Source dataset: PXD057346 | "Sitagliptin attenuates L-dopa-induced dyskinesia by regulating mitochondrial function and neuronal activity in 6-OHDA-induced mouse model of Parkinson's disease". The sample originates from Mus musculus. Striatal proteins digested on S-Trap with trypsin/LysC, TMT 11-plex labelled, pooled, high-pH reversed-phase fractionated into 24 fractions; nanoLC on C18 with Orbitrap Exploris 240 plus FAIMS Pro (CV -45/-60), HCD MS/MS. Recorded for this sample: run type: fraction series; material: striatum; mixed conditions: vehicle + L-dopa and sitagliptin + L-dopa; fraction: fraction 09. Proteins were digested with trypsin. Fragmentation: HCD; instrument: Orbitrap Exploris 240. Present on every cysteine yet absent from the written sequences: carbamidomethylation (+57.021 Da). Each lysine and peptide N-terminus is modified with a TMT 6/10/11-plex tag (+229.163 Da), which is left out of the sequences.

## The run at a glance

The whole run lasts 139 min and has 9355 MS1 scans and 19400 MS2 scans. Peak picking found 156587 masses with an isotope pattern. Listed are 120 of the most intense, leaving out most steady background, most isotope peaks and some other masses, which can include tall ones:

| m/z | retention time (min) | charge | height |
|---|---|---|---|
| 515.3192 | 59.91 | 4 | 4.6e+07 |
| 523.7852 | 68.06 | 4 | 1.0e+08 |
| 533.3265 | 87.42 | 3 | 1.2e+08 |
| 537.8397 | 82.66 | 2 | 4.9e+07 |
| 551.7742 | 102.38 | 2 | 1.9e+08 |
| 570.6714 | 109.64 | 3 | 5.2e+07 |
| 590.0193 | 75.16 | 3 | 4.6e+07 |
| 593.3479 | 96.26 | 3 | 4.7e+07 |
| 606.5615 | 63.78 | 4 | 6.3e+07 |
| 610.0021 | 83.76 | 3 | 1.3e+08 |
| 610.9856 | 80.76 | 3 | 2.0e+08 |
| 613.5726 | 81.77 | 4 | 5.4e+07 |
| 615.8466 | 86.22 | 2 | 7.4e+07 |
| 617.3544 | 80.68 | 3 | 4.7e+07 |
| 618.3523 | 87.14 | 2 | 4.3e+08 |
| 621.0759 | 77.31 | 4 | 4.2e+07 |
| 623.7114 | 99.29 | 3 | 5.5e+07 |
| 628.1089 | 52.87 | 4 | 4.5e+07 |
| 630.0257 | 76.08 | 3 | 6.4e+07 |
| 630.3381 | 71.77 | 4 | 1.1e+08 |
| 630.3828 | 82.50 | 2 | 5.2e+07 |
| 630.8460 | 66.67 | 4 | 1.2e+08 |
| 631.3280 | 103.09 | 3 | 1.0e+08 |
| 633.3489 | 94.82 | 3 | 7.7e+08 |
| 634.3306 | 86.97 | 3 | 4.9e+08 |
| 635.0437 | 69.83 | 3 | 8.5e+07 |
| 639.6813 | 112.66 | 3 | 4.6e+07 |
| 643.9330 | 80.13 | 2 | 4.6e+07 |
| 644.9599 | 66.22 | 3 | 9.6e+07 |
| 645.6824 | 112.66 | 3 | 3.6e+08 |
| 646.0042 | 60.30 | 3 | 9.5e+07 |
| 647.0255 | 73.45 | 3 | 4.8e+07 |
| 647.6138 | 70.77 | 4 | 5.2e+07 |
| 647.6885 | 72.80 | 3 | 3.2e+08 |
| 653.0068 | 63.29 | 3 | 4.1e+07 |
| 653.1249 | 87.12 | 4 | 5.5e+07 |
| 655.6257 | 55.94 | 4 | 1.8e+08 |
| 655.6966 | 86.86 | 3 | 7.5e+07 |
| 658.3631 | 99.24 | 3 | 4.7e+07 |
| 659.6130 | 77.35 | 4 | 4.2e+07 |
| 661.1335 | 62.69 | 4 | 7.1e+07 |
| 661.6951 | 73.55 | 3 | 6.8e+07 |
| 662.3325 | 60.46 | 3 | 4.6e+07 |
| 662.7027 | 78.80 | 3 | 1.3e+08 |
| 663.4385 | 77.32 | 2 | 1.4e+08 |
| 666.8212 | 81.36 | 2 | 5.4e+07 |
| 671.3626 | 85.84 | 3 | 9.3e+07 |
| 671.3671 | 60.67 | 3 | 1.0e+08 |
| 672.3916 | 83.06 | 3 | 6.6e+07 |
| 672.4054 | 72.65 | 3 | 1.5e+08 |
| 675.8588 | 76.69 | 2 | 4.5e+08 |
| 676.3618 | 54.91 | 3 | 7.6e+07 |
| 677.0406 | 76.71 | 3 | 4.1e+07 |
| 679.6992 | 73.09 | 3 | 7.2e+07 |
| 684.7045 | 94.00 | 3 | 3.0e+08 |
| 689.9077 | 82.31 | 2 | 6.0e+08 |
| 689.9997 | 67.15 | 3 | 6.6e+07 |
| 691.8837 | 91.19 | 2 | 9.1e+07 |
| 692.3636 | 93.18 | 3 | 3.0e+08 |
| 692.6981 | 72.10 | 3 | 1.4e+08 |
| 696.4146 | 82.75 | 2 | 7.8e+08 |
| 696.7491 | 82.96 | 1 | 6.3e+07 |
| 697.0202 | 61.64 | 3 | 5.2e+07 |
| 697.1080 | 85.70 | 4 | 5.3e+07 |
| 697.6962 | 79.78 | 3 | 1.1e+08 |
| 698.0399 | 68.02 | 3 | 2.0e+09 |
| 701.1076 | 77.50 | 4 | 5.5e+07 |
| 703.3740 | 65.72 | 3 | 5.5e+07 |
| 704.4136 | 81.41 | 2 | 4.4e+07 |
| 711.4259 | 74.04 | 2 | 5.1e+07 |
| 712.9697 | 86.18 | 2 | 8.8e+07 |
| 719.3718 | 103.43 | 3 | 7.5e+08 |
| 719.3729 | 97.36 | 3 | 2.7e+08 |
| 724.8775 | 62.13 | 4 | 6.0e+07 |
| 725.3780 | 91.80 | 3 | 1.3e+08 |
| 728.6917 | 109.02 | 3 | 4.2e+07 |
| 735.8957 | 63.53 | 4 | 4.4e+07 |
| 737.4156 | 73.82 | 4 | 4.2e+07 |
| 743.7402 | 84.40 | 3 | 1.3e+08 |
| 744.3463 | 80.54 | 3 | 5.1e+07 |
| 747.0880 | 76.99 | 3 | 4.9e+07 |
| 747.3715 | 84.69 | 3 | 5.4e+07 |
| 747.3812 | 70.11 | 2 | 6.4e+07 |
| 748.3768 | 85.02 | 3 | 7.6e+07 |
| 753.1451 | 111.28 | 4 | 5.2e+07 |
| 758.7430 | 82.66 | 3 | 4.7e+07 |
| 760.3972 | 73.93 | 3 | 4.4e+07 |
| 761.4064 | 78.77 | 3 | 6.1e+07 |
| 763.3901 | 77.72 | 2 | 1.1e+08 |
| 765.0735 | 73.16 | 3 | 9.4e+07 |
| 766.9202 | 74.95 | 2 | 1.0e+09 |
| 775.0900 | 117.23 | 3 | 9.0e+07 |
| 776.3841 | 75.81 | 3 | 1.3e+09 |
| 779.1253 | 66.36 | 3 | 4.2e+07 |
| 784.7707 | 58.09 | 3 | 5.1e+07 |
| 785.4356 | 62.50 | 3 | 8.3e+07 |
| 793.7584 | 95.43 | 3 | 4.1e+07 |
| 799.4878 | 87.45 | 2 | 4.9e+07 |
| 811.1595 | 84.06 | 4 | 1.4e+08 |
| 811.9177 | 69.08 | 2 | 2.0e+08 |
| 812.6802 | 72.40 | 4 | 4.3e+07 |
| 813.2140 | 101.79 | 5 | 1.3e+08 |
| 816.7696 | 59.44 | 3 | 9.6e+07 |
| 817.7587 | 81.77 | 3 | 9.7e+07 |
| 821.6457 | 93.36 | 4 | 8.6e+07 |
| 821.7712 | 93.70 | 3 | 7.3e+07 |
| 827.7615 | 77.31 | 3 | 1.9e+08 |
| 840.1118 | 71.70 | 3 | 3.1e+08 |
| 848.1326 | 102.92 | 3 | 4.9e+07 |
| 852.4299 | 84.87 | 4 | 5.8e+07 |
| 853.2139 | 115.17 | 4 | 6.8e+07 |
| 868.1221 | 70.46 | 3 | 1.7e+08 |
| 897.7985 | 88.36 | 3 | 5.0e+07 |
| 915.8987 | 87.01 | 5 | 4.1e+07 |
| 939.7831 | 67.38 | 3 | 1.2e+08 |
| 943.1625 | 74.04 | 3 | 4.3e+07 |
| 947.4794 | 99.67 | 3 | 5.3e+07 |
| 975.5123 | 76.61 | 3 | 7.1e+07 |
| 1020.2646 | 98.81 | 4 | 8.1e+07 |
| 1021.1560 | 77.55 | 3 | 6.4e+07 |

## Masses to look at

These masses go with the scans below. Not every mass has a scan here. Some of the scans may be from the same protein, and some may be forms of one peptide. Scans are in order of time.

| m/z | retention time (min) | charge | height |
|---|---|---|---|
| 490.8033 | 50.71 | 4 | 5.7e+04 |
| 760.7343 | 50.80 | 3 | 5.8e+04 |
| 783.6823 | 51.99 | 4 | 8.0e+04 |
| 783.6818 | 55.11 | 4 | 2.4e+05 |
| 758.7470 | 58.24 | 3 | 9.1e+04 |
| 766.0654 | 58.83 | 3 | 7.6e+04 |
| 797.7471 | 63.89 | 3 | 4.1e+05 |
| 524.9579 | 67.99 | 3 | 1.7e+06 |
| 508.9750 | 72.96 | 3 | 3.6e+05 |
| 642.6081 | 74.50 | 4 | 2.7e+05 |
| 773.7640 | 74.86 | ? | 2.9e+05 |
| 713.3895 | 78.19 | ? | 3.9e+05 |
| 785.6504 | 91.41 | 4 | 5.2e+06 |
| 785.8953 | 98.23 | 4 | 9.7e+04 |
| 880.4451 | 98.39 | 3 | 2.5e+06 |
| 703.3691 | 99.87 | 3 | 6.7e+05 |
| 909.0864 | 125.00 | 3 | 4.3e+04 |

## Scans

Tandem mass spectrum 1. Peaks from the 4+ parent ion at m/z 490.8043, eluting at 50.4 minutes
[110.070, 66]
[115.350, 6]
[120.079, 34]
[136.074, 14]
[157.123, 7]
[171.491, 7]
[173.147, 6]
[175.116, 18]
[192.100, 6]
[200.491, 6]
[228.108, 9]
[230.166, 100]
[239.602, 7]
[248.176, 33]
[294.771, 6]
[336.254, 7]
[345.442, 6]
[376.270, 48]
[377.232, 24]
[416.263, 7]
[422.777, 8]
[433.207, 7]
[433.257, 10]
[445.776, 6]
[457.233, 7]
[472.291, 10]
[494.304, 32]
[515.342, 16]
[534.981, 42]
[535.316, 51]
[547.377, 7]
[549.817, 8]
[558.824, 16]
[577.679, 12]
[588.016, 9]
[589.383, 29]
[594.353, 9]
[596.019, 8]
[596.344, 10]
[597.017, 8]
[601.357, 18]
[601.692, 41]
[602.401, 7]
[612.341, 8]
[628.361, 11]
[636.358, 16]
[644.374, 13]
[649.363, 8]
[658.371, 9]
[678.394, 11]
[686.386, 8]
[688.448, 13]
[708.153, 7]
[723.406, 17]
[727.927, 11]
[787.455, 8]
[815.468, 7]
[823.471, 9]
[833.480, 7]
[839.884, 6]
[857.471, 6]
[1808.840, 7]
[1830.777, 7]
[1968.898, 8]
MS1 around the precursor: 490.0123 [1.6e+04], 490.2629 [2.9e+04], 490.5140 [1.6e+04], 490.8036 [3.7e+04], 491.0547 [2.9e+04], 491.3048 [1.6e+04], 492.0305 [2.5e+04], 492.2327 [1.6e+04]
Identified fragments: 376.270 y1 +K, 445.776 y6++, 494.304 y7++ +P, 558.824 y8++ +E, 377.232 b1 +F, 589.383 b3 +IV, 688.448 b4 +V, 422.777 b5++ +R, 658.371 b10++, 515.342 y2-NH3, 549.817 y8-H2O++, 628.361 y9-NH3++, 649.363 b10-H2O++, 612.341 PSGTLR internal, 120.079 immonium F, 230.166 whole tag
Shortlist:
1. FIVVREPSGTLRK (strong, 90%)
Source protein: Small ribosomal subunit protein mS22 (Mrps22, Q9CXW2)

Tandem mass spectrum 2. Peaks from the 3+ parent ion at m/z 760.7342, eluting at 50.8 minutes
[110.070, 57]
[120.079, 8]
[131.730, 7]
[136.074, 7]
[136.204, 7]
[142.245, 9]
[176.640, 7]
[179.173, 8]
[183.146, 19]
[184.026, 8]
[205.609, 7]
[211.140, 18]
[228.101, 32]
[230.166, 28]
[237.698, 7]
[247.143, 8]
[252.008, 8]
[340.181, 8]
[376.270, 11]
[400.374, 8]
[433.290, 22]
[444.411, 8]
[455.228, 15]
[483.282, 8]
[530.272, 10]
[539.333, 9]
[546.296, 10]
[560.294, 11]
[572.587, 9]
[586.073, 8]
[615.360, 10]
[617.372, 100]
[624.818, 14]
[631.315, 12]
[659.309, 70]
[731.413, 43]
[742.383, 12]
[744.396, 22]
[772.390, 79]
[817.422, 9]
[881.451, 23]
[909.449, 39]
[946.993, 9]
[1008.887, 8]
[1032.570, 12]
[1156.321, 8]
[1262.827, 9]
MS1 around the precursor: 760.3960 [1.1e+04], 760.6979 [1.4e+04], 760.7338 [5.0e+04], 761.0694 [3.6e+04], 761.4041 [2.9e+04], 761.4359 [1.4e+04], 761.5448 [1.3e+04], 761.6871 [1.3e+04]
Identified fragments: 376.270 y1 +K, 433.290 y2 +G, 617.372 y4 +PS, 731.413 y5 +N, 1032.570 y8 +TTV, 530.272 b3 +DGQ, 659.309 b4 +E, 772.390 b5 +L, 909.449 b6 +H, 455.228 b6++, 560.294 b8++ +PL, 624.818 b9++ +E, 631.315 a4, 744.396 a5, 881.451 a6, 183.146 PL-CO internal, 211.140 PL internal, 340.181 PLE internal, 110.070 immonium H, 230.166 whole tag
Shortlist:
1. DGQELHPLETTVNPSGK (very strong, 99%)
Source protein: Tyrosine-protein phosphatase non-receptor type substrate 1 (Sirpa, P97797)

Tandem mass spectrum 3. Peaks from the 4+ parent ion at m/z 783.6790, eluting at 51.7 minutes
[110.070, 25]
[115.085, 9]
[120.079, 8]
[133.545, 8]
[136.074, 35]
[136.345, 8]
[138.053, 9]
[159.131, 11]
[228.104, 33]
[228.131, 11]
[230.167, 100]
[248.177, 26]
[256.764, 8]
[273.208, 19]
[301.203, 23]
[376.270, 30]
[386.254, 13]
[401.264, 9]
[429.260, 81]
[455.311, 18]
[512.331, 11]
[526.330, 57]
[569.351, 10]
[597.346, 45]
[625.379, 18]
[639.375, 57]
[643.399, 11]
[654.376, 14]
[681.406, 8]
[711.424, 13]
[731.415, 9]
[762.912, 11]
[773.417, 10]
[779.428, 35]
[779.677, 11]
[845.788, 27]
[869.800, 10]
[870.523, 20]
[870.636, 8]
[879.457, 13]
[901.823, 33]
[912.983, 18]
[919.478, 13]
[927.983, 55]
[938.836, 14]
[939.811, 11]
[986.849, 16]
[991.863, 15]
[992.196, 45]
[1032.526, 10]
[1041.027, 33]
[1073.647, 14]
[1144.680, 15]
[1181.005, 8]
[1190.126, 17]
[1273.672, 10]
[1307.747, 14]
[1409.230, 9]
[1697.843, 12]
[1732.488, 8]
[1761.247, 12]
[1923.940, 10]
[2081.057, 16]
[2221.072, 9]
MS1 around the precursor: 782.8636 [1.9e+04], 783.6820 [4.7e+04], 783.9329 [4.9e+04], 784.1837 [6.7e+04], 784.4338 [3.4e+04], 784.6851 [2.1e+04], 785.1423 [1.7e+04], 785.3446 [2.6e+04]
Identified fragments: 376.270 y1 +K, 1073.647 y7, 1144.680 y8 +A, 1307.747 y9 +Y, 654.376 y9++, 879.457 y13++, 927.983 y14++ +P, 2081.057 y16 +PE, 1041.027 y16++, 845.788 y18+++ +PK, 901.823 y20+++ +PA, 301.203 b1 +A, 429.260 b2 +Q, 597.346 b4 +PA, 526.330 b6++ +PK, 639.375 b8++ +PE, 731.415 b10++ +PS, 912.983 b13++ +FSE, 643.399 y3-NH3, 870.523 y5-NH3, 919.478 y14-NH3++, 1032.526 y16-NH3++, 273.208 a1, 401.264 a2, 569.351 a4, 779.428 parent-NH3++++, 228.131 VQ internal, 455.311 PK internal, 681.406 PKPE internal, 120.079 immonium F, 136.074 immonium Y, 230.167 whole tag, 779.677 parent-NH3++++ iso1
Shortlist:
1. AQPAPKPEPSFSEYASVQVQRK (very strong, 99%)
Source protein: Tyrosine-protein phosphatase non-receptor type substrate 1 (Sirpa, P97797)

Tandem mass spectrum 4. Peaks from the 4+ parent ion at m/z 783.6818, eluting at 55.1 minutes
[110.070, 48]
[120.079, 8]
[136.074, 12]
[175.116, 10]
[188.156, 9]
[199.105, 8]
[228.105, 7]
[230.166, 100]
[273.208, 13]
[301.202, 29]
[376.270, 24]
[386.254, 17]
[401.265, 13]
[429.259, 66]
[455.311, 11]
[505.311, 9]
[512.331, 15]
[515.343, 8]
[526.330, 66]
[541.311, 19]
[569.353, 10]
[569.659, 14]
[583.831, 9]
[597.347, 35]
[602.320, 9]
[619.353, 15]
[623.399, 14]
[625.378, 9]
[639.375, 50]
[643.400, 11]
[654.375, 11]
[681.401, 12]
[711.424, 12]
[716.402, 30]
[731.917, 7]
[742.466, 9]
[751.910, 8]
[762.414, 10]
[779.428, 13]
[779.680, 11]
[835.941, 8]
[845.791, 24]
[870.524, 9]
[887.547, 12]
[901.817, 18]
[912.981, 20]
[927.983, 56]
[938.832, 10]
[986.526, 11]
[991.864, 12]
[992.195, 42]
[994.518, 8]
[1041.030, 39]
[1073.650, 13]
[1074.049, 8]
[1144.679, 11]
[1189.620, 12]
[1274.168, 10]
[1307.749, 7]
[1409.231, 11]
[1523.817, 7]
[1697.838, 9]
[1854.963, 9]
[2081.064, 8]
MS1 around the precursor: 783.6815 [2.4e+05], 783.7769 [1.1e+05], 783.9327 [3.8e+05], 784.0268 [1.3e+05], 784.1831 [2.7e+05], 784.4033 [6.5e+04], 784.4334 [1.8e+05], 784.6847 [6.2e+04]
Same precursor as scan 3, but 3 min later. Recurring here: that scan's y8, y9, y9++, y14++, y16, y16++, y18+++ and y20+++.
Identified fragments: 376.270 y1 +K, 887.547 y5, 1073.650 y7 +SV, 1144.679 y8 +A, 1307.749 y9 +Y, 654.375 y9++, 1523.817 y11 +SE, 762.414 y11++, 835.941 y12++ +F, 1854.963 y14 +PS, 927.983 y14++, 2081.064 y16 +PE, 1041.030 y16++, 845.791 y18+++ +PK, 901.817 y20+++ +PA, 301.202 b1 +A, 429.259 b2 +Q, 597.347 b4 +PA, 526.330 b6++ +PK, 639.375 b8++ +PE, 912.981 b13++, 994.518 b14++ +Y, 515.343 y2-NH3, 643.400 y3-NH3, 742.466 y4-NH3, 870.524 y5-NH3, 273.208 a1, 401.265 a2, 569.353 a4, 779.428 parent-NH3++++, 455.311 PK internal, 623.399 PAPK internal, 681.401 PKPE internal, 120.079 immonium F, 136.074 immonium Y, 230.166 whole tag, 779.680 parent-NH3++++ iso1
Shortlist:
1. AQPAPKPEPSFSEYASVQVQRK (very strong, 99%)
Source protein: Tyrosine-protein phosphatase non-receptor type substrate 1 (Sirpa, P97797)

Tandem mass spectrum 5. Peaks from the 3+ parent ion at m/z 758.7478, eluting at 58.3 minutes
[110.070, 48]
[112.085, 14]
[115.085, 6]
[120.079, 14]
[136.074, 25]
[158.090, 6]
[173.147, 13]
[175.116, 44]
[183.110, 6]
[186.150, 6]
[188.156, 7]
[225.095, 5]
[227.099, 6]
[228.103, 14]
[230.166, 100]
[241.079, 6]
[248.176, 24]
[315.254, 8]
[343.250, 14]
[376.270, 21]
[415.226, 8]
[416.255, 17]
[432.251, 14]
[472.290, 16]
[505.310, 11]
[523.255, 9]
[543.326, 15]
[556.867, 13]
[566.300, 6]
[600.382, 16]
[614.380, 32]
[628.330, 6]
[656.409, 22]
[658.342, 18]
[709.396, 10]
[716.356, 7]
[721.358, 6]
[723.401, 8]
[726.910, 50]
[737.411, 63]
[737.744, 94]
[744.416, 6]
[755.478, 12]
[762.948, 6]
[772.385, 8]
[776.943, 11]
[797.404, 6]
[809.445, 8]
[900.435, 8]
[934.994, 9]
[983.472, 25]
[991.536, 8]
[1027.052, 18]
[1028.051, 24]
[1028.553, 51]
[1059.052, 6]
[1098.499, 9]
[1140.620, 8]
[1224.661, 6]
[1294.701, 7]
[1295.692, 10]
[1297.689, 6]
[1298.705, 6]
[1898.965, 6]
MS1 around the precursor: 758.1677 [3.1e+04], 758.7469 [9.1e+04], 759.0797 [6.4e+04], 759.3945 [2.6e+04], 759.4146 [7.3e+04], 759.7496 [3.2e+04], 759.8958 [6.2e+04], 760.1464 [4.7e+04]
Identified fragments: 175.116 y1 +R, 432.251 y4 +TGV, 658.342 y6 +PE, 772.385 y7 +N, 900.435 y8 +Q, 343.250 b1 +I, 472.290 b2 +E, 543.326 b3 +A, 656.409 b4 +L, 755.478 b5 +V, 556.867 b6++ +K, 614.380 b7++ +D, 158.090 y1-NH3, 415.226 y4-NH3, 983.472 y9-CH4SO, 1098.499 y10-CH4SO, 315.254 a1, 737.411 parent-CH4SO+++, 112.085 immonium R-NH3, 230.166 whole tag, 737.744 parent-CH4SO+++ iso1
Shortlist:
1. IEALVKDM[+15.9949]QNPETGVR (very strong, 99%)
Source protein: Regulator of G-protein signaling 9 (Rgs9, O54828)

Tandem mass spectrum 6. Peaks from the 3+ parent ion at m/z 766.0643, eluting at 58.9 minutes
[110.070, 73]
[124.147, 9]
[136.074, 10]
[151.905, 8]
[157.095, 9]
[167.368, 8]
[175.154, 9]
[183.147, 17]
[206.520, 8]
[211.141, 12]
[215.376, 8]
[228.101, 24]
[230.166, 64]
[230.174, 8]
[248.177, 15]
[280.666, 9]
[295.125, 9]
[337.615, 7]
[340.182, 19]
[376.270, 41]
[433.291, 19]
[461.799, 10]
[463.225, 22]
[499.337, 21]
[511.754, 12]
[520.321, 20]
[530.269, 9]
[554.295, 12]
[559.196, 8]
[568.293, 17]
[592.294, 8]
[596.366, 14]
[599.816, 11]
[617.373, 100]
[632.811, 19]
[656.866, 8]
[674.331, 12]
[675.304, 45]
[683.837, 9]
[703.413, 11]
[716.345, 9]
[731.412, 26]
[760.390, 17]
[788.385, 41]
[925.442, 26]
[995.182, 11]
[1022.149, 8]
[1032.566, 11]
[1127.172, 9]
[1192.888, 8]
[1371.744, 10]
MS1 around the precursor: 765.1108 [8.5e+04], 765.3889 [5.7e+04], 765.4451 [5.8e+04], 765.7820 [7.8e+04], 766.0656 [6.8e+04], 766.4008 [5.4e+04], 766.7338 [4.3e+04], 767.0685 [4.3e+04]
Identified fragments: no assignments
Shortlist: unidentified

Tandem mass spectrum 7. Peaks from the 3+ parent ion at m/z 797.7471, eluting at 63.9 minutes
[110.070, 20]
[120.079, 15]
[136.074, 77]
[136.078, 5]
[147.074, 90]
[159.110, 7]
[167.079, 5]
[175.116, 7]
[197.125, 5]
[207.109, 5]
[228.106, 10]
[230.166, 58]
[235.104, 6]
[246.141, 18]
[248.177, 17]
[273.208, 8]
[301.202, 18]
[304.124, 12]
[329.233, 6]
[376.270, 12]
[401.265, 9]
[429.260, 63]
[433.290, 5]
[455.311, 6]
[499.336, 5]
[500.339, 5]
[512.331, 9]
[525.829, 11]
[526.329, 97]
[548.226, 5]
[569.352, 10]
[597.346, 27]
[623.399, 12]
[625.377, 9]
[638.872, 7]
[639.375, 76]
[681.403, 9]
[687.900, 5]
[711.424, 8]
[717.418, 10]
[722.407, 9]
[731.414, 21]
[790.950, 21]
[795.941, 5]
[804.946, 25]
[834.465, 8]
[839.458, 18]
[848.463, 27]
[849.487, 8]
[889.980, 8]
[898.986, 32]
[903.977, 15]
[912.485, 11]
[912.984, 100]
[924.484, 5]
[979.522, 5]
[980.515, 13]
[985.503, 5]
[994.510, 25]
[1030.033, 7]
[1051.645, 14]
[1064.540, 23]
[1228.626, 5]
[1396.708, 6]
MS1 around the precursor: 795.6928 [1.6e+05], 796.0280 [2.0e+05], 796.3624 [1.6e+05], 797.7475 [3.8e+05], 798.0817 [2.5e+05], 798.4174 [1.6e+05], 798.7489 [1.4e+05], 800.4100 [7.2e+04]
Relative to scan 3, this peptide measures about 740.47 Da lighter. Shared peaks include that scan's b1, b2, b4, b6++, b8++, b10++ and b13++.
Identified fragments: 147.074 y1 +Q, 246.141 y2 +V, 301.202 b1 +A, 429.260 b2 +Q, 597.346 b4 +PA, 1051.645 b6 +PK, 526.329 b6++, 639.375 b8++ +PE, 687.900 b9++ +P, 731.414 b10++ +S, 804.946 b11++ +F, 848.463 b12++ +S, 912.984 b13++ +E, 994.510 b14++ +Y, 1030.033 b15++ +A, 722.407 b10-H2O++, 795.941 b11-H2O++, 839.458 b12-H2O++, 903.977 b13-H2O++, 985.503 b14-H2O++, 1064.540 b16-H2O++, 273.208 a1, 401.265 a2, 569.352 a4, 207.109 SF-CO internal, 235.104 SF internal, 455.311 PK internal, 548.226 PSFSE internal, 623.399 PAPK internal, 681.403 PKPE internal, 849.487 PAPKPE internal, 120.079 immonium F, 136.074 immonium Y, 230.166 whole tag
Shortlist:
1. AQPAPKPEPSFSEYASVQ (very strong, 99%)
Source protein: Tyrosine-protein phosphatase non-receptor type substrate 1 (Sirpa, P97797)

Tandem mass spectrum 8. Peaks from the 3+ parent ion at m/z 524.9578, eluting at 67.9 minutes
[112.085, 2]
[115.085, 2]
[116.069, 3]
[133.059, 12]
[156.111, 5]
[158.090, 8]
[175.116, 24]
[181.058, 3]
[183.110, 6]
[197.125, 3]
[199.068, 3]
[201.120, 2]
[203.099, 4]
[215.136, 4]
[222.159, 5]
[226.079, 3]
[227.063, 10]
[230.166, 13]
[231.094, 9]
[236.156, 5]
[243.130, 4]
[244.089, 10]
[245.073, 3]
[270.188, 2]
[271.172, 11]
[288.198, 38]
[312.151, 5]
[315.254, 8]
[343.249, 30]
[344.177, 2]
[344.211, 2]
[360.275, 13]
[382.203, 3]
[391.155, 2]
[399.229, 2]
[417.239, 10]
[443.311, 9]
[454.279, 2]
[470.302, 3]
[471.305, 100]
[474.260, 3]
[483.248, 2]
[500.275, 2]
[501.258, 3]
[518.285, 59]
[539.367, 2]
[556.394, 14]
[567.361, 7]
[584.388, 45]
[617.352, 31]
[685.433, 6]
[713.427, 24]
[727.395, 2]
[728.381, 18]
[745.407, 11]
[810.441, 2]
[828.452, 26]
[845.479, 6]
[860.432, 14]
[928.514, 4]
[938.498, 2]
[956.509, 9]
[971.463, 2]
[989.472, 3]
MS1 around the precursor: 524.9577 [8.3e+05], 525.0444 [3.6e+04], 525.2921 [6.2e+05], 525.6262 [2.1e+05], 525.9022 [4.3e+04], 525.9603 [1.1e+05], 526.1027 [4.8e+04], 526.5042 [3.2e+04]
Identified fragments: 175.116 y1 +R, 288.198 y2 +L, 417.239 y3 +E, 518.285 y4 +T, 617.352 y5 +V, 745.407 y6 +Q, 860.432 y7 +D, 989.472 y8 +E, 343.249 b1 +L, 471.305 b2 +Q, 584.388 b3 +L, 713.427 b4 +E, 828.452 b5 +D, 956.509 b6 +Q, 158.090 y1-NH3, 270.188 y2-H2O, 271.172 y2-NH3, 399.229 y3-H2O, 500.275 y4-H2O, 501.258 y4-NH3, 727.395 y6-H2O, 728.381 y6-NH3, 971.463 y8-H2O, 454.279 b2-NH3, 567.361 b3-NH3, 810.441 b5-H2O, 938.498 b6-H2O, 315.254 a1, 443.311 a2, 556.394 a3, 685.433 a4, 928.514 a6, 183.110 VT-H2O internal, 201.120 VT internal, 203.099 TE-CO internal, 215.136 LE-CO internal, 227.063 ED-H2O internal, 231.094 TE internal, 243.130 LE internal, 244.089 DQ internal, 245.073 ED internal, 344.177 TEL internal, 112.085 immonium R-NH3, 230.166 whole tag
Shortlist:
1. LQLEDQVTELR (very strong, 99%)
Source protein: Calcium-binding and coiled-coil domain-containing protein 1 (Calcoco1, Q8CGU1)

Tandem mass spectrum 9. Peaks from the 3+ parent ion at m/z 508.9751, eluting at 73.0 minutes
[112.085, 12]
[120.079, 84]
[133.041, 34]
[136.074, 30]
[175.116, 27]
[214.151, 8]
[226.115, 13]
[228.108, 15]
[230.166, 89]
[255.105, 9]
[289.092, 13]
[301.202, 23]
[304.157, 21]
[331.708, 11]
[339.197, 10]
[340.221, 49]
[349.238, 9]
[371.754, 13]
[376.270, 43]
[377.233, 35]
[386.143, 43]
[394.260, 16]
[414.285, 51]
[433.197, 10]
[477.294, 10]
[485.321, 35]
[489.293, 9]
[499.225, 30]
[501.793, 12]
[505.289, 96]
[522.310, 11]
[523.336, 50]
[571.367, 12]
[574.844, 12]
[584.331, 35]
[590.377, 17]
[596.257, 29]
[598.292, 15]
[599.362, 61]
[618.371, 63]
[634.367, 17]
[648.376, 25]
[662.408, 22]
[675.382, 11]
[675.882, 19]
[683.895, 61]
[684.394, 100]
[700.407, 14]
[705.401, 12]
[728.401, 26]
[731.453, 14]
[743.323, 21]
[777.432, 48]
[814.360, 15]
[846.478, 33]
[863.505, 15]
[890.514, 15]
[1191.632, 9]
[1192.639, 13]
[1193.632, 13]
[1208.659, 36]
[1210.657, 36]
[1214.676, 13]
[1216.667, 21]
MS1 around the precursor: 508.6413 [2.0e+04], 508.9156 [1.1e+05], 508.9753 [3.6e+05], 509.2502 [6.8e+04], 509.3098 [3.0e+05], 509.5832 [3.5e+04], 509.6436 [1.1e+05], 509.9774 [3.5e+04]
Identified fragments: 376.270 y1 +K, 523.336 y2 +F, 340.221 y3++ +R, 574.844 y7++, 377.233 b1 +F, 505.289 b2 +Q, 618.371 b3 +L, 731.453 b4 +L, 846.478 b5 +D, 501.793 b6++ +R, 662.408 y3-NH3, 331.708 y3-NH3++, 777.432 y4-NH3, 890.514 y5-NH3, 349.238 a1, 477.294 a2, 590.377 a3, 112.085 immonium R-NH3, 120.079 immonium F, 230.166 whole tag
Shortlist:
1. FQLLDRFK (very strong, 99%)
Source protein: Signal recognition particle receptor subunit beta (Srprb, P47758)

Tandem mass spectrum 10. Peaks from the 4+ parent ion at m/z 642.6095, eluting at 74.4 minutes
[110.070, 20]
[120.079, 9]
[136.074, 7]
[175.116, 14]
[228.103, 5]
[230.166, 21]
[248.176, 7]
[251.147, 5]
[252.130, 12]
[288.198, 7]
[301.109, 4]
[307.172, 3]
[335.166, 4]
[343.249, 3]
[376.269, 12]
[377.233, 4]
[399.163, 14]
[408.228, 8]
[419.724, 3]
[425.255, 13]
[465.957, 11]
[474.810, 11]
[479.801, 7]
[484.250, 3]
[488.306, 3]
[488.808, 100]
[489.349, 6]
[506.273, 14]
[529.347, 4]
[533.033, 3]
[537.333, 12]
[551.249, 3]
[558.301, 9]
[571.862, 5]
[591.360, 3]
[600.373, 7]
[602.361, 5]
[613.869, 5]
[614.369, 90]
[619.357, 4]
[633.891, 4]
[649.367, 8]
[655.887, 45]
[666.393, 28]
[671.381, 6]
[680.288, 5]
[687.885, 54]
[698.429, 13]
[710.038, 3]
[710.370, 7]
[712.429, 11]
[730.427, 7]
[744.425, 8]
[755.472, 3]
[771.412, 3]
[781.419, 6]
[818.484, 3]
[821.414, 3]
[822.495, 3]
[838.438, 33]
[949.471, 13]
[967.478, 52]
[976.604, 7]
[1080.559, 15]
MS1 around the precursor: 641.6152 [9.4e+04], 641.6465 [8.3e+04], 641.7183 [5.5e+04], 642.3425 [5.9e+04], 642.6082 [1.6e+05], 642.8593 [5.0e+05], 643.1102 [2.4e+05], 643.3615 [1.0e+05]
Identified fragments: 175.116 y1 +R, 288.198 y2 +I, 425.255 y3 +H, 666.393 y5 +QL, 781.419 y6 +D, 838.438 y7 +G, 419.724 y7++, 967.478 y8 +E, 1080.559 y9 +I, 377.233 b1 +F, 506.273 b2 +E, 619.357 b3 +I, 976.604 b4 +K, 488.808 b4++, 537.333 b5++ +P, 614.369 b7++ +PG, 687.885 b8++ +M[+15.9949], 744.425 b9++ +I, 408.228 y3-NH3, 649.367 y5-NH3, 821.414 y7-NH3, 949.471 y8-H2O, 479.801 b4-H2O++, 591.360 a3, 251.147 LH internal, 252.130 PPG internal, 301.109 GDQ internal, 399.163 PPGM[+15.9949] internal, 110.070 immonium H, 120.079 immonium F, 230.166 whole tag
Shortlist:
1. FEIKPPGM[+15.9949]IIEGDQLHIR (very strong, 99%)
Source protein: Platelet endothelial cell adhesion molecule (Pecam1, Q08481)

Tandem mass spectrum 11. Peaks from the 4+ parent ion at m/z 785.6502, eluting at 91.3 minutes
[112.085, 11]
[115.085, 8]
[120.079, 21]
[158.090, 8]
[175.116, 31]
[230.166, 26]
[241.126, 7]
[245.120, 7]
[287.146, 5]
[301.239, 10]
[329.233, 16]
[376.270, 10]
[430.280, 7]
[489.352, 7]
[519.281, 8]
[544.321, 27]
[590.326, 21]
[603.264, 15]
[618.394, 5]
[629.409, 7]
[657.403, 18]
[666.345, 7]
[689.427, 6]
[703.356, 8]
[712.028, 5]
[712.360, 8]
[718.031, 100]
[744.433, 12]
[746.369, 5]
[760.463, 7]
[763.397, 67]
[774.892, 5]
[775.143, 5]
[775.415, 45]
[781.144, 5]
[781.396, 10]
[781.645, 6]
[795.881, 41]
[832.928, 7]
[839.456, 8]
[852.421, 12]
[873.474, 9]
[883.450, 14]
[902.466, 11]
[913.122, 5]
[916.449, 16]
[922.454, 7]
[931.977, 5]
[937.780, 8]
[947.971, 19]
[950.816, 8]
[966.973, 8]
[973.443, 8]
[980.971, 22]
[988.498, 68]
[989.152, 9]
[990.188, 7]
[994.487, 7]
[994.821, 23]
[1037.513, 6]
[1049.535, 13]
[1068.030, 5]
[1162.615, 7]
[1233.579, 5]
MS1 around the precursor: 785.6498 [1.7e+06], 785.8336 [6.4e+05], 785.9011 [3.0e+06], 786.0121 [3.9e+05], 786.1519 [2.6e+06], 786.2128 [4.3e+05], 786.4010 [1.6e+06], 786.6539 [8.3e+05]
Identified fragments: 175.116 y1 +R, 519.281 y5, 666.345 y6 +F, 763.397 y7 +P, 590.326 y10++ +LFR, 775.415 y13++ +LQE, 832.928 y14++ +D, 883.450 y15++ +T, 947.971 y16++ +E, 718.031 y18+++ +TR, 937.780 y24+++, 329.233 b1 +V, 430.280 b2 +T, 544.321 b3 +N, 657.403 b4 +L, 744.433 b5 +S, 873.474 b6 +E, 988.498 b7 +D, 795.881 b12++, 852.421 b13++ +L, 916.449 b14++ +Q, 980.971 b15++ +E, 1037.513 b16++ +L, 922.454 b22+++, 989.152 b24+++ +IS, 158.090 y1-NH3, 245.120 y2-NH3, 746.369 y7-NH3, 902.466 y8-NH3, 1049.535 y9-NH3, 1162.615 y10-NH3, 1068.030 y18-NH3++, 1233.579 y21-NH3++, 301.239 a1, 629.409 a4, 781.144 parent-H2O++++, 781.396 parent-NH3++++, 112.085 immonium R-NH3, 120.079 immonium F, 230.166 whole tag, 781.645 parent-NH3++++ iso1
Shortlist:
1. VTNLSEDTRETDLQELFRPFGSISR (very strong, 99%)
Source protein: Eukaryotic translation initiation factor 3 subunit G (Eif3g, Q9Z1D1)

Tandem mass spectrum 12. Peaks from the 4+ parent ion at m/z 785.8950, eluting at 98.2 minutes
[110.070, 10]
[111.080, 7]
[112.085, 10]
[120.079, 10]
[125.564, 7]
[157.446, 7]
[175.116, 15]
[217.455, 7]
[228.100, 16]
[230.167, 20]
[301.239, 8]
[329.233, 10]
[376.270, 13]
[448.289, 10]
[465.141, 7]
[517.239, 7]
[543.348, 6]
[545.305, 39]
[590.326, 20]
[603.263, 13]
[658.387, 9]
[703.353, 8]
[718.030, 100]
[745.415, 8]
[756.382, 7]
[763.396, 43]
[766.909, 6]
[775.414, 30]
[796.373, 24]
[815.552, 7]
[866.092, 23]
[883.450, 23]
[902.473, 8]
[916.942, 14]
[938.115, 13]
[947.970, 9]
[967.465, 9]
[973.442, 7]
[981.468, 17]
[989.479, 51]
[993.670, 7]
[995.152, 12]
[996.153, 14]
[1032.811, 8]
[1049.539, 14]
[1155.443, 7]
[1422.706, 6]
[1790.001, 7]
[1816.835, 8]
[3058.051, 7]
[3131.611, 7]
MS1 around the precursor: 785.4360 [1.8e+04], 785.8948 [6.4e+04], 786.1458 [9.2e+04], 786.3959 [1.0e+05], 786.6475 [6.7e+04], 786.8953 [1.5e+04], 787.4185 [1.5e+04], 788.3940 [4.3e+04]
Relative to scan 11, this peptide measures about 0.98 Da heavier. Shared peaks include scan 11's b1, y1, y7, y10++, y13++, y15++, y16++ and y18+++. Moved by the same mass, divided by the ion's charge: that scan's b3 to 545.305, b4 to 658.387, b5 to 745.415, b7 to 989.479, b12++ to 796.373.
Identified fragments: 175.116 y1 +R, 763.396 y7, 590.326 y10++ +LFR, 775.414 y13++ +LQE, 883.450 y15++ +TD, 947.970 y16++ +E, 718.030 y18+++ +TR, 866.092 y22+++, 938.115 y24+++ +TN[+0.9840], 329.233 b1 +V, 545.305 b3 +TN[+0.9840], 658.387 b4 +L, 745.415 b5 +S, 989.479 b7 +ED, 796.373 b12++, 916.942 b14++ +LQ, 981.468 b15++ +E, 902.473 y8-NH3, 1049.539 y9-NH3, 766.909 y13-NH3++, 301.239 a1, 112.085 immonium R-NH3, 120.079 immonium F, 230.167 whole tag
Shortlist:
1. VTN[+0.9840]LSEDTRETDLQELFRPFGSISR (very strong, 98%)
Source protein: Eukaryotic translation initiation factor 3 subunit G (Eif3g, Q9Z1D1)

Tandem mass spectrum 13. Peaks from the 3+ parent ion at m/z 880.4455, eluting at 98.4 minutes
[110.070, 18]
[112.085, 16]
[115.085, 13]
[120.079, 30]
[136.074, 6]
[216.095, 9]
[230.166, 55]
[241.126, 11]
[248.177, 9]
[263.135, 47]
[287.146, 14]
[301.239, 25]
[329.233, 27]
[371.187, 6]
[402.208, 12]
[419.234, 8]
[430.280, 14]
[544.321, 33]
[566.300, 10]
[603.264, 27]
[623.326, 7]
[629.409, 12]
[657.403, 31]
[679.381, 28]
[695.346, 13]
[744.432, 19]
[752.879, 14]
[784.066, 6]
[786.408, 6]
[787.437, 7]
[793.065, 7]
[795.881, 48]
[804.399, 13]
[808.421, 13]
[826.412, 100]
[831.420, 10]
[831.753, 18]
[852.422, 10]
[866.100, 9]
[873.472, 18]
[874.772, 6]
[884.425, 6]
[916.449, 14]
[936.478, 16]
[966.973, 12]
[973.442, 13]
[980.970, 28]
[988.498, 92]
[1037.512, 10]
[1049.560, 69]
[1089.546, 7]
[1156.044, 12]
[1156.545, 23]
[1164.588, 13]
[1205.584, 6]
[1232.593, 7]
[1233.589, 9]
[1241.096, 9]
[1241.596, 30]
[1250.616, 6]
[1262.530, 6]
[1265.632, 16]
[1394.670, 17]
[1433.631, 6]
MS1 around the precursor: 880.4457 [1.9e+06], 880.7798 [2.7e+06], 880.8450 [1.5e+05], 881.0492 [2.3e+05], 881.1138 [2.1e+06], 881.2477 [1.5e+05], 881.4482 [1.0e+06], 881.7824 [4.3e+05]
Relative to scan 11, the neutral mass is about 500.26 Da lighter. Recurring here: that scan's b5, b6, b7, b12++, b13++, b14++, b15++ and b16++. Moved by the same mass: that scan's y7 to 263.135 (y2 here).
Identified fragments: 263.135 y2 +PF, 419.234 y3 +R, 566.300 y4 +F, 679.381 y5 +L, 808.421 y6 +E, 936.478 y7 +Q, 1049.560 y8 +L, 1164.588 y9 +D, 1265.632 y10 +T, 1394.670 y11 +E, 826.412 y13++ +TR, 1156.044 y19++, 329.233 b1 +V, 430.280 b2 +T, 544.321 b3 +N, 657.403 b4 +L, 744.432 b5 +S, 873.472 b6 +E, 988.498 b7 +D, 1089.546 b8 +T, 623.326 b9++ +R, 795.881 b12++ +ETD, 852.422 b13++ +L, 916.449 b14++ +Q, 980.970 b15++ +E, 1037.512 b16++ +L, 402.208 y3-NH3, 301.239 a1, 629.409 a4, 874.772 parent-NH3+++, 216.095 TN internal, 371.187 LQE internal, 112.085 immonium R-NH3, 120.079 immonium F, 230.166 whole tag, 1156.545 y19++ iso1
Shortlist:
1. VTNLSEDTRETDLQELFRPF (very strong, 99%)
Source protein: Eukaryotic translation initiation factor 3 subunit G (Eif3g, Q9Z1D1)

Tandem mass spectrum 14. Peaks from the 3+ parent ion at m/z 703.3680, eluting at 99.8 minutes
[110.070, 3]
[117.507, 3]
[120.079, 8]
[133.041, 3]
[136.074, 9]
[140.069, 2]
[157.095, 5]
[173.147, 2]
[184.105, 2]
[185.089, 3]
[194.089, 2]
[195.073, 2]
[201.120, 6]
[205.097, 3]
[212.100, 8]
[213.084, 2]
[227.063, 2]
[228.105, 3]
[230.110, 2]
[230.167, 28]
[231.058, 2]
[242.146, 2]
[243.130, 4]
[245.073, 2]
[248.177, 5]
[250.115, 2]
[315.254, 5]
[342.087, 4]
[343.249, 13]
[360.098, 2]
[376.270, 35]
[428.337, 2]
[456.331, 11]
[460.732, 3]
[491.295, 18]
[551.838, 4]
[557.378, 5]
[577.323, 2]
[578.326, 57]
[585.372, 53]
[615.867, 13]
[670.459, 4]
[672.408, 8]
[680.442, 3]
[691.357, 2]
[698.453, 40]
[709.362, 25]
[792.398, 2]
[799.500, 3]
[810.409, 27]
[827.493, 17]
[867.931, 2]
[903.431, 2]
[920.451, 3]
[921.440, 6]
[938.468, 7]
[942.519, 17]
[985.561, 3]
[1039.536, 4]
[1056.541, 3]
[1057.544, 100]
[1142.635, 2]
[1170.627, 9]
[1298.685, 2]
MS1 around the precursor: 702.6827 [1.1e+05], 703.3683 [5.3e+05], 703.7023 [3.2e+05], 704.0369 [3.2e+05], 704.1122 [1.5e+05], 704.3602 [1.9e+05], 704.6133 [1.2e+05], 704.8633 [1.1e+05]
Identified fragments: 376.270 y1 +K, 491.295 y2 +D, 578.326 y3 +S, 709.362 y4 +M, 810.409 y5 +T, 938.468 y6 +Q, 343.249 b1 +I, 456.331 b2 +L, 585.372 b3 +E, 698.453 b4 +L, 827.493 b5 +E, 942.519 b6 +D, 1057.544 b7 +D, 1170.627 b8 +I, 1298.685 b9 +Q, 691.357 y4-H2O, 792.398 y5-H2O, 920.451 y6-H2O, 921.440 y6-NH3, 460.732 y6-H2O++, 680.442 b4-H2O, 1039.536 b7-H2O, 315.254 a1, 428.337 a2, 557.378 a3, 670.459 a4, 799.500 a5, 1142.635 a8, 212.100 QT-H2O internal, 227.063 ED-H2O internal, 230.110 QT internal, 231.058 DD internal, 242.146 IQ internal, 243.130 LE internal, 245.073 ED internal, 342.087 EDD-H2O internal, 360.098 EDD internal, 230.167 whole tag
Shortlist:
1. ILELEDDIQTMSDK (very strong, 99%)
Source protein: Calcium-binding and coiled-coil domain-containing protein 1 (Calcoco1, Q8CGU1)

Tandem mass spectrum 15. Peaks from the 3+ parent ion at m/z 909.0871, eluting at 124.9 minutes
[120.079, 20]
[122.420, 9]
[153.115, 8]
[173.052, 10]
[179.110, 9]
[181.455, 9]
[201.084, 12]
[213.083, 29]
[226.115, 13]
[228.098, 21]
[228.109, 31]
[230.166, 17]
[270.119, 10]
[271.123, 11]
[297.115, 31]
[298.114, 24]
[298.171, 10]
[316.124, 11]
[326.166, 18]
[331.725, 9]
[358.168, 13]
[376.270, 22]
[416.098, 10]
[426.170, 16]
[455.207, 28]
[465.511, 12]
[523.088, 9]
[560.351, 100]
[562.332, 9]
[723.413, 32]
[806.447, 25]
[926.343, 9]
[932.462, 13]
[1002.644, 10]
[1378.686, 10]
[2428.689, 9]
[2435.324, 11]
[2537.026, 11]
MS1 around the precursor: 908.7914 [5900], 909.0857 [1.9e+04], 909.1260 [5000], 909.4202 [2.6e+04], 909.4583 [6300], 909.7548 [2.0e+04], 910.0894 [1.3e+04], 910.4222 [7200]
Identified fragments: no assignments
Shortlist: unidentified

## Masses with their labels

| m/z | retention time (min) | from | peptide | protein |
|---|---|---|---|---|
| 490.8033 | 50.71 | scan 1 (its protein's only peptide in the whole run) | FIVVREPSGTLRK | Mrps22 (rests on one peptide) |
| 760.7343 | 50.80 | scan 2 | DGQELHPLETTVNPSGK | Sirpa |
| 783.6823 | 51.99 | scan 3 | AQPAPKPEPSFSEYASVQVQRK | Sirpa |
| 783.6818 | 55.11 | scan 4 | AQPAPKPEPSFSEYASVQVQRK | Sirpa |
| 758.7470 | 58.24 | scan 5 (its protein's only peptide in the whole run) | IEALVKDM[+15.9949]QNPETGVR | Rgs9 (rests on one peptide) |
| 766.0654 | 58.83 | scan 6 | unlabelled | - |
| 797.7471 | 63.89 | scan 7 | AQPAPKPEPSFSEYASVQ | Sirpa |
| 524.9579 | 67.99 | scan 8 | LQLEDQVTELR | Calcoco1 |
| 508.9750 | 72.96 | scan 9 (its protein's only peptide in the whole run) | FQLLDRFK | Srprb (rests on one peptide) |
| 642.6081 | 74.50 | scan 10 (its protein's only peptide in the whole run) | FEIKPPGM[+15.9949]IIEGDQLHIR | Pecam1 (rests on one peptide) |
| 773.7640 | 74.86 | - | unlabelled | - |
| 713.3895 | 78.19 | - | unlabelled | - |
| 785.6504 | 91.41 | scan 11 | VTNLSEDTRETDLQELFRPFGSISR | Eif3g |
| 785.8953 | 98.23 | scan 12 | VTN[+0.9840]LSEDTRETDLQELFRPFGSISR | Eif3g |
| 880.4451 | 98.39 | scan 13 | VTNLSEDTRETDLQELFRPF | Eif3g |
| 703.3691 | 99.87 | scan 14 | ILELEDDIQTMSDK | Calcoco1 |
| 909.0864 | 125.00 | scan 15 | unlabelled | - |

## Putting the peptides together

- Scans 2, 3, 4 and 7: 3 peptides of Tyrosine-protein phosphatase non-receptor type substrate 1 (Sirpa, P97797). These scans cover residues 188-204 and 492-513 of its 513 residues.
- Scans 8 and 14: 2 peptides of Calcium-binding and coiled-coil domain-containing protein 1 (Calcoco1, Q8CGU1). These scans cover residues 168-178 and 230-243 of its 691 residues.
- Scans 11, 12 and 13: 2 peptides of Eukaryotic translation initiation factor 3 subunit G (Eif3g, Q9Z1D1). These scans cover residues 243-267 of its 320 residues.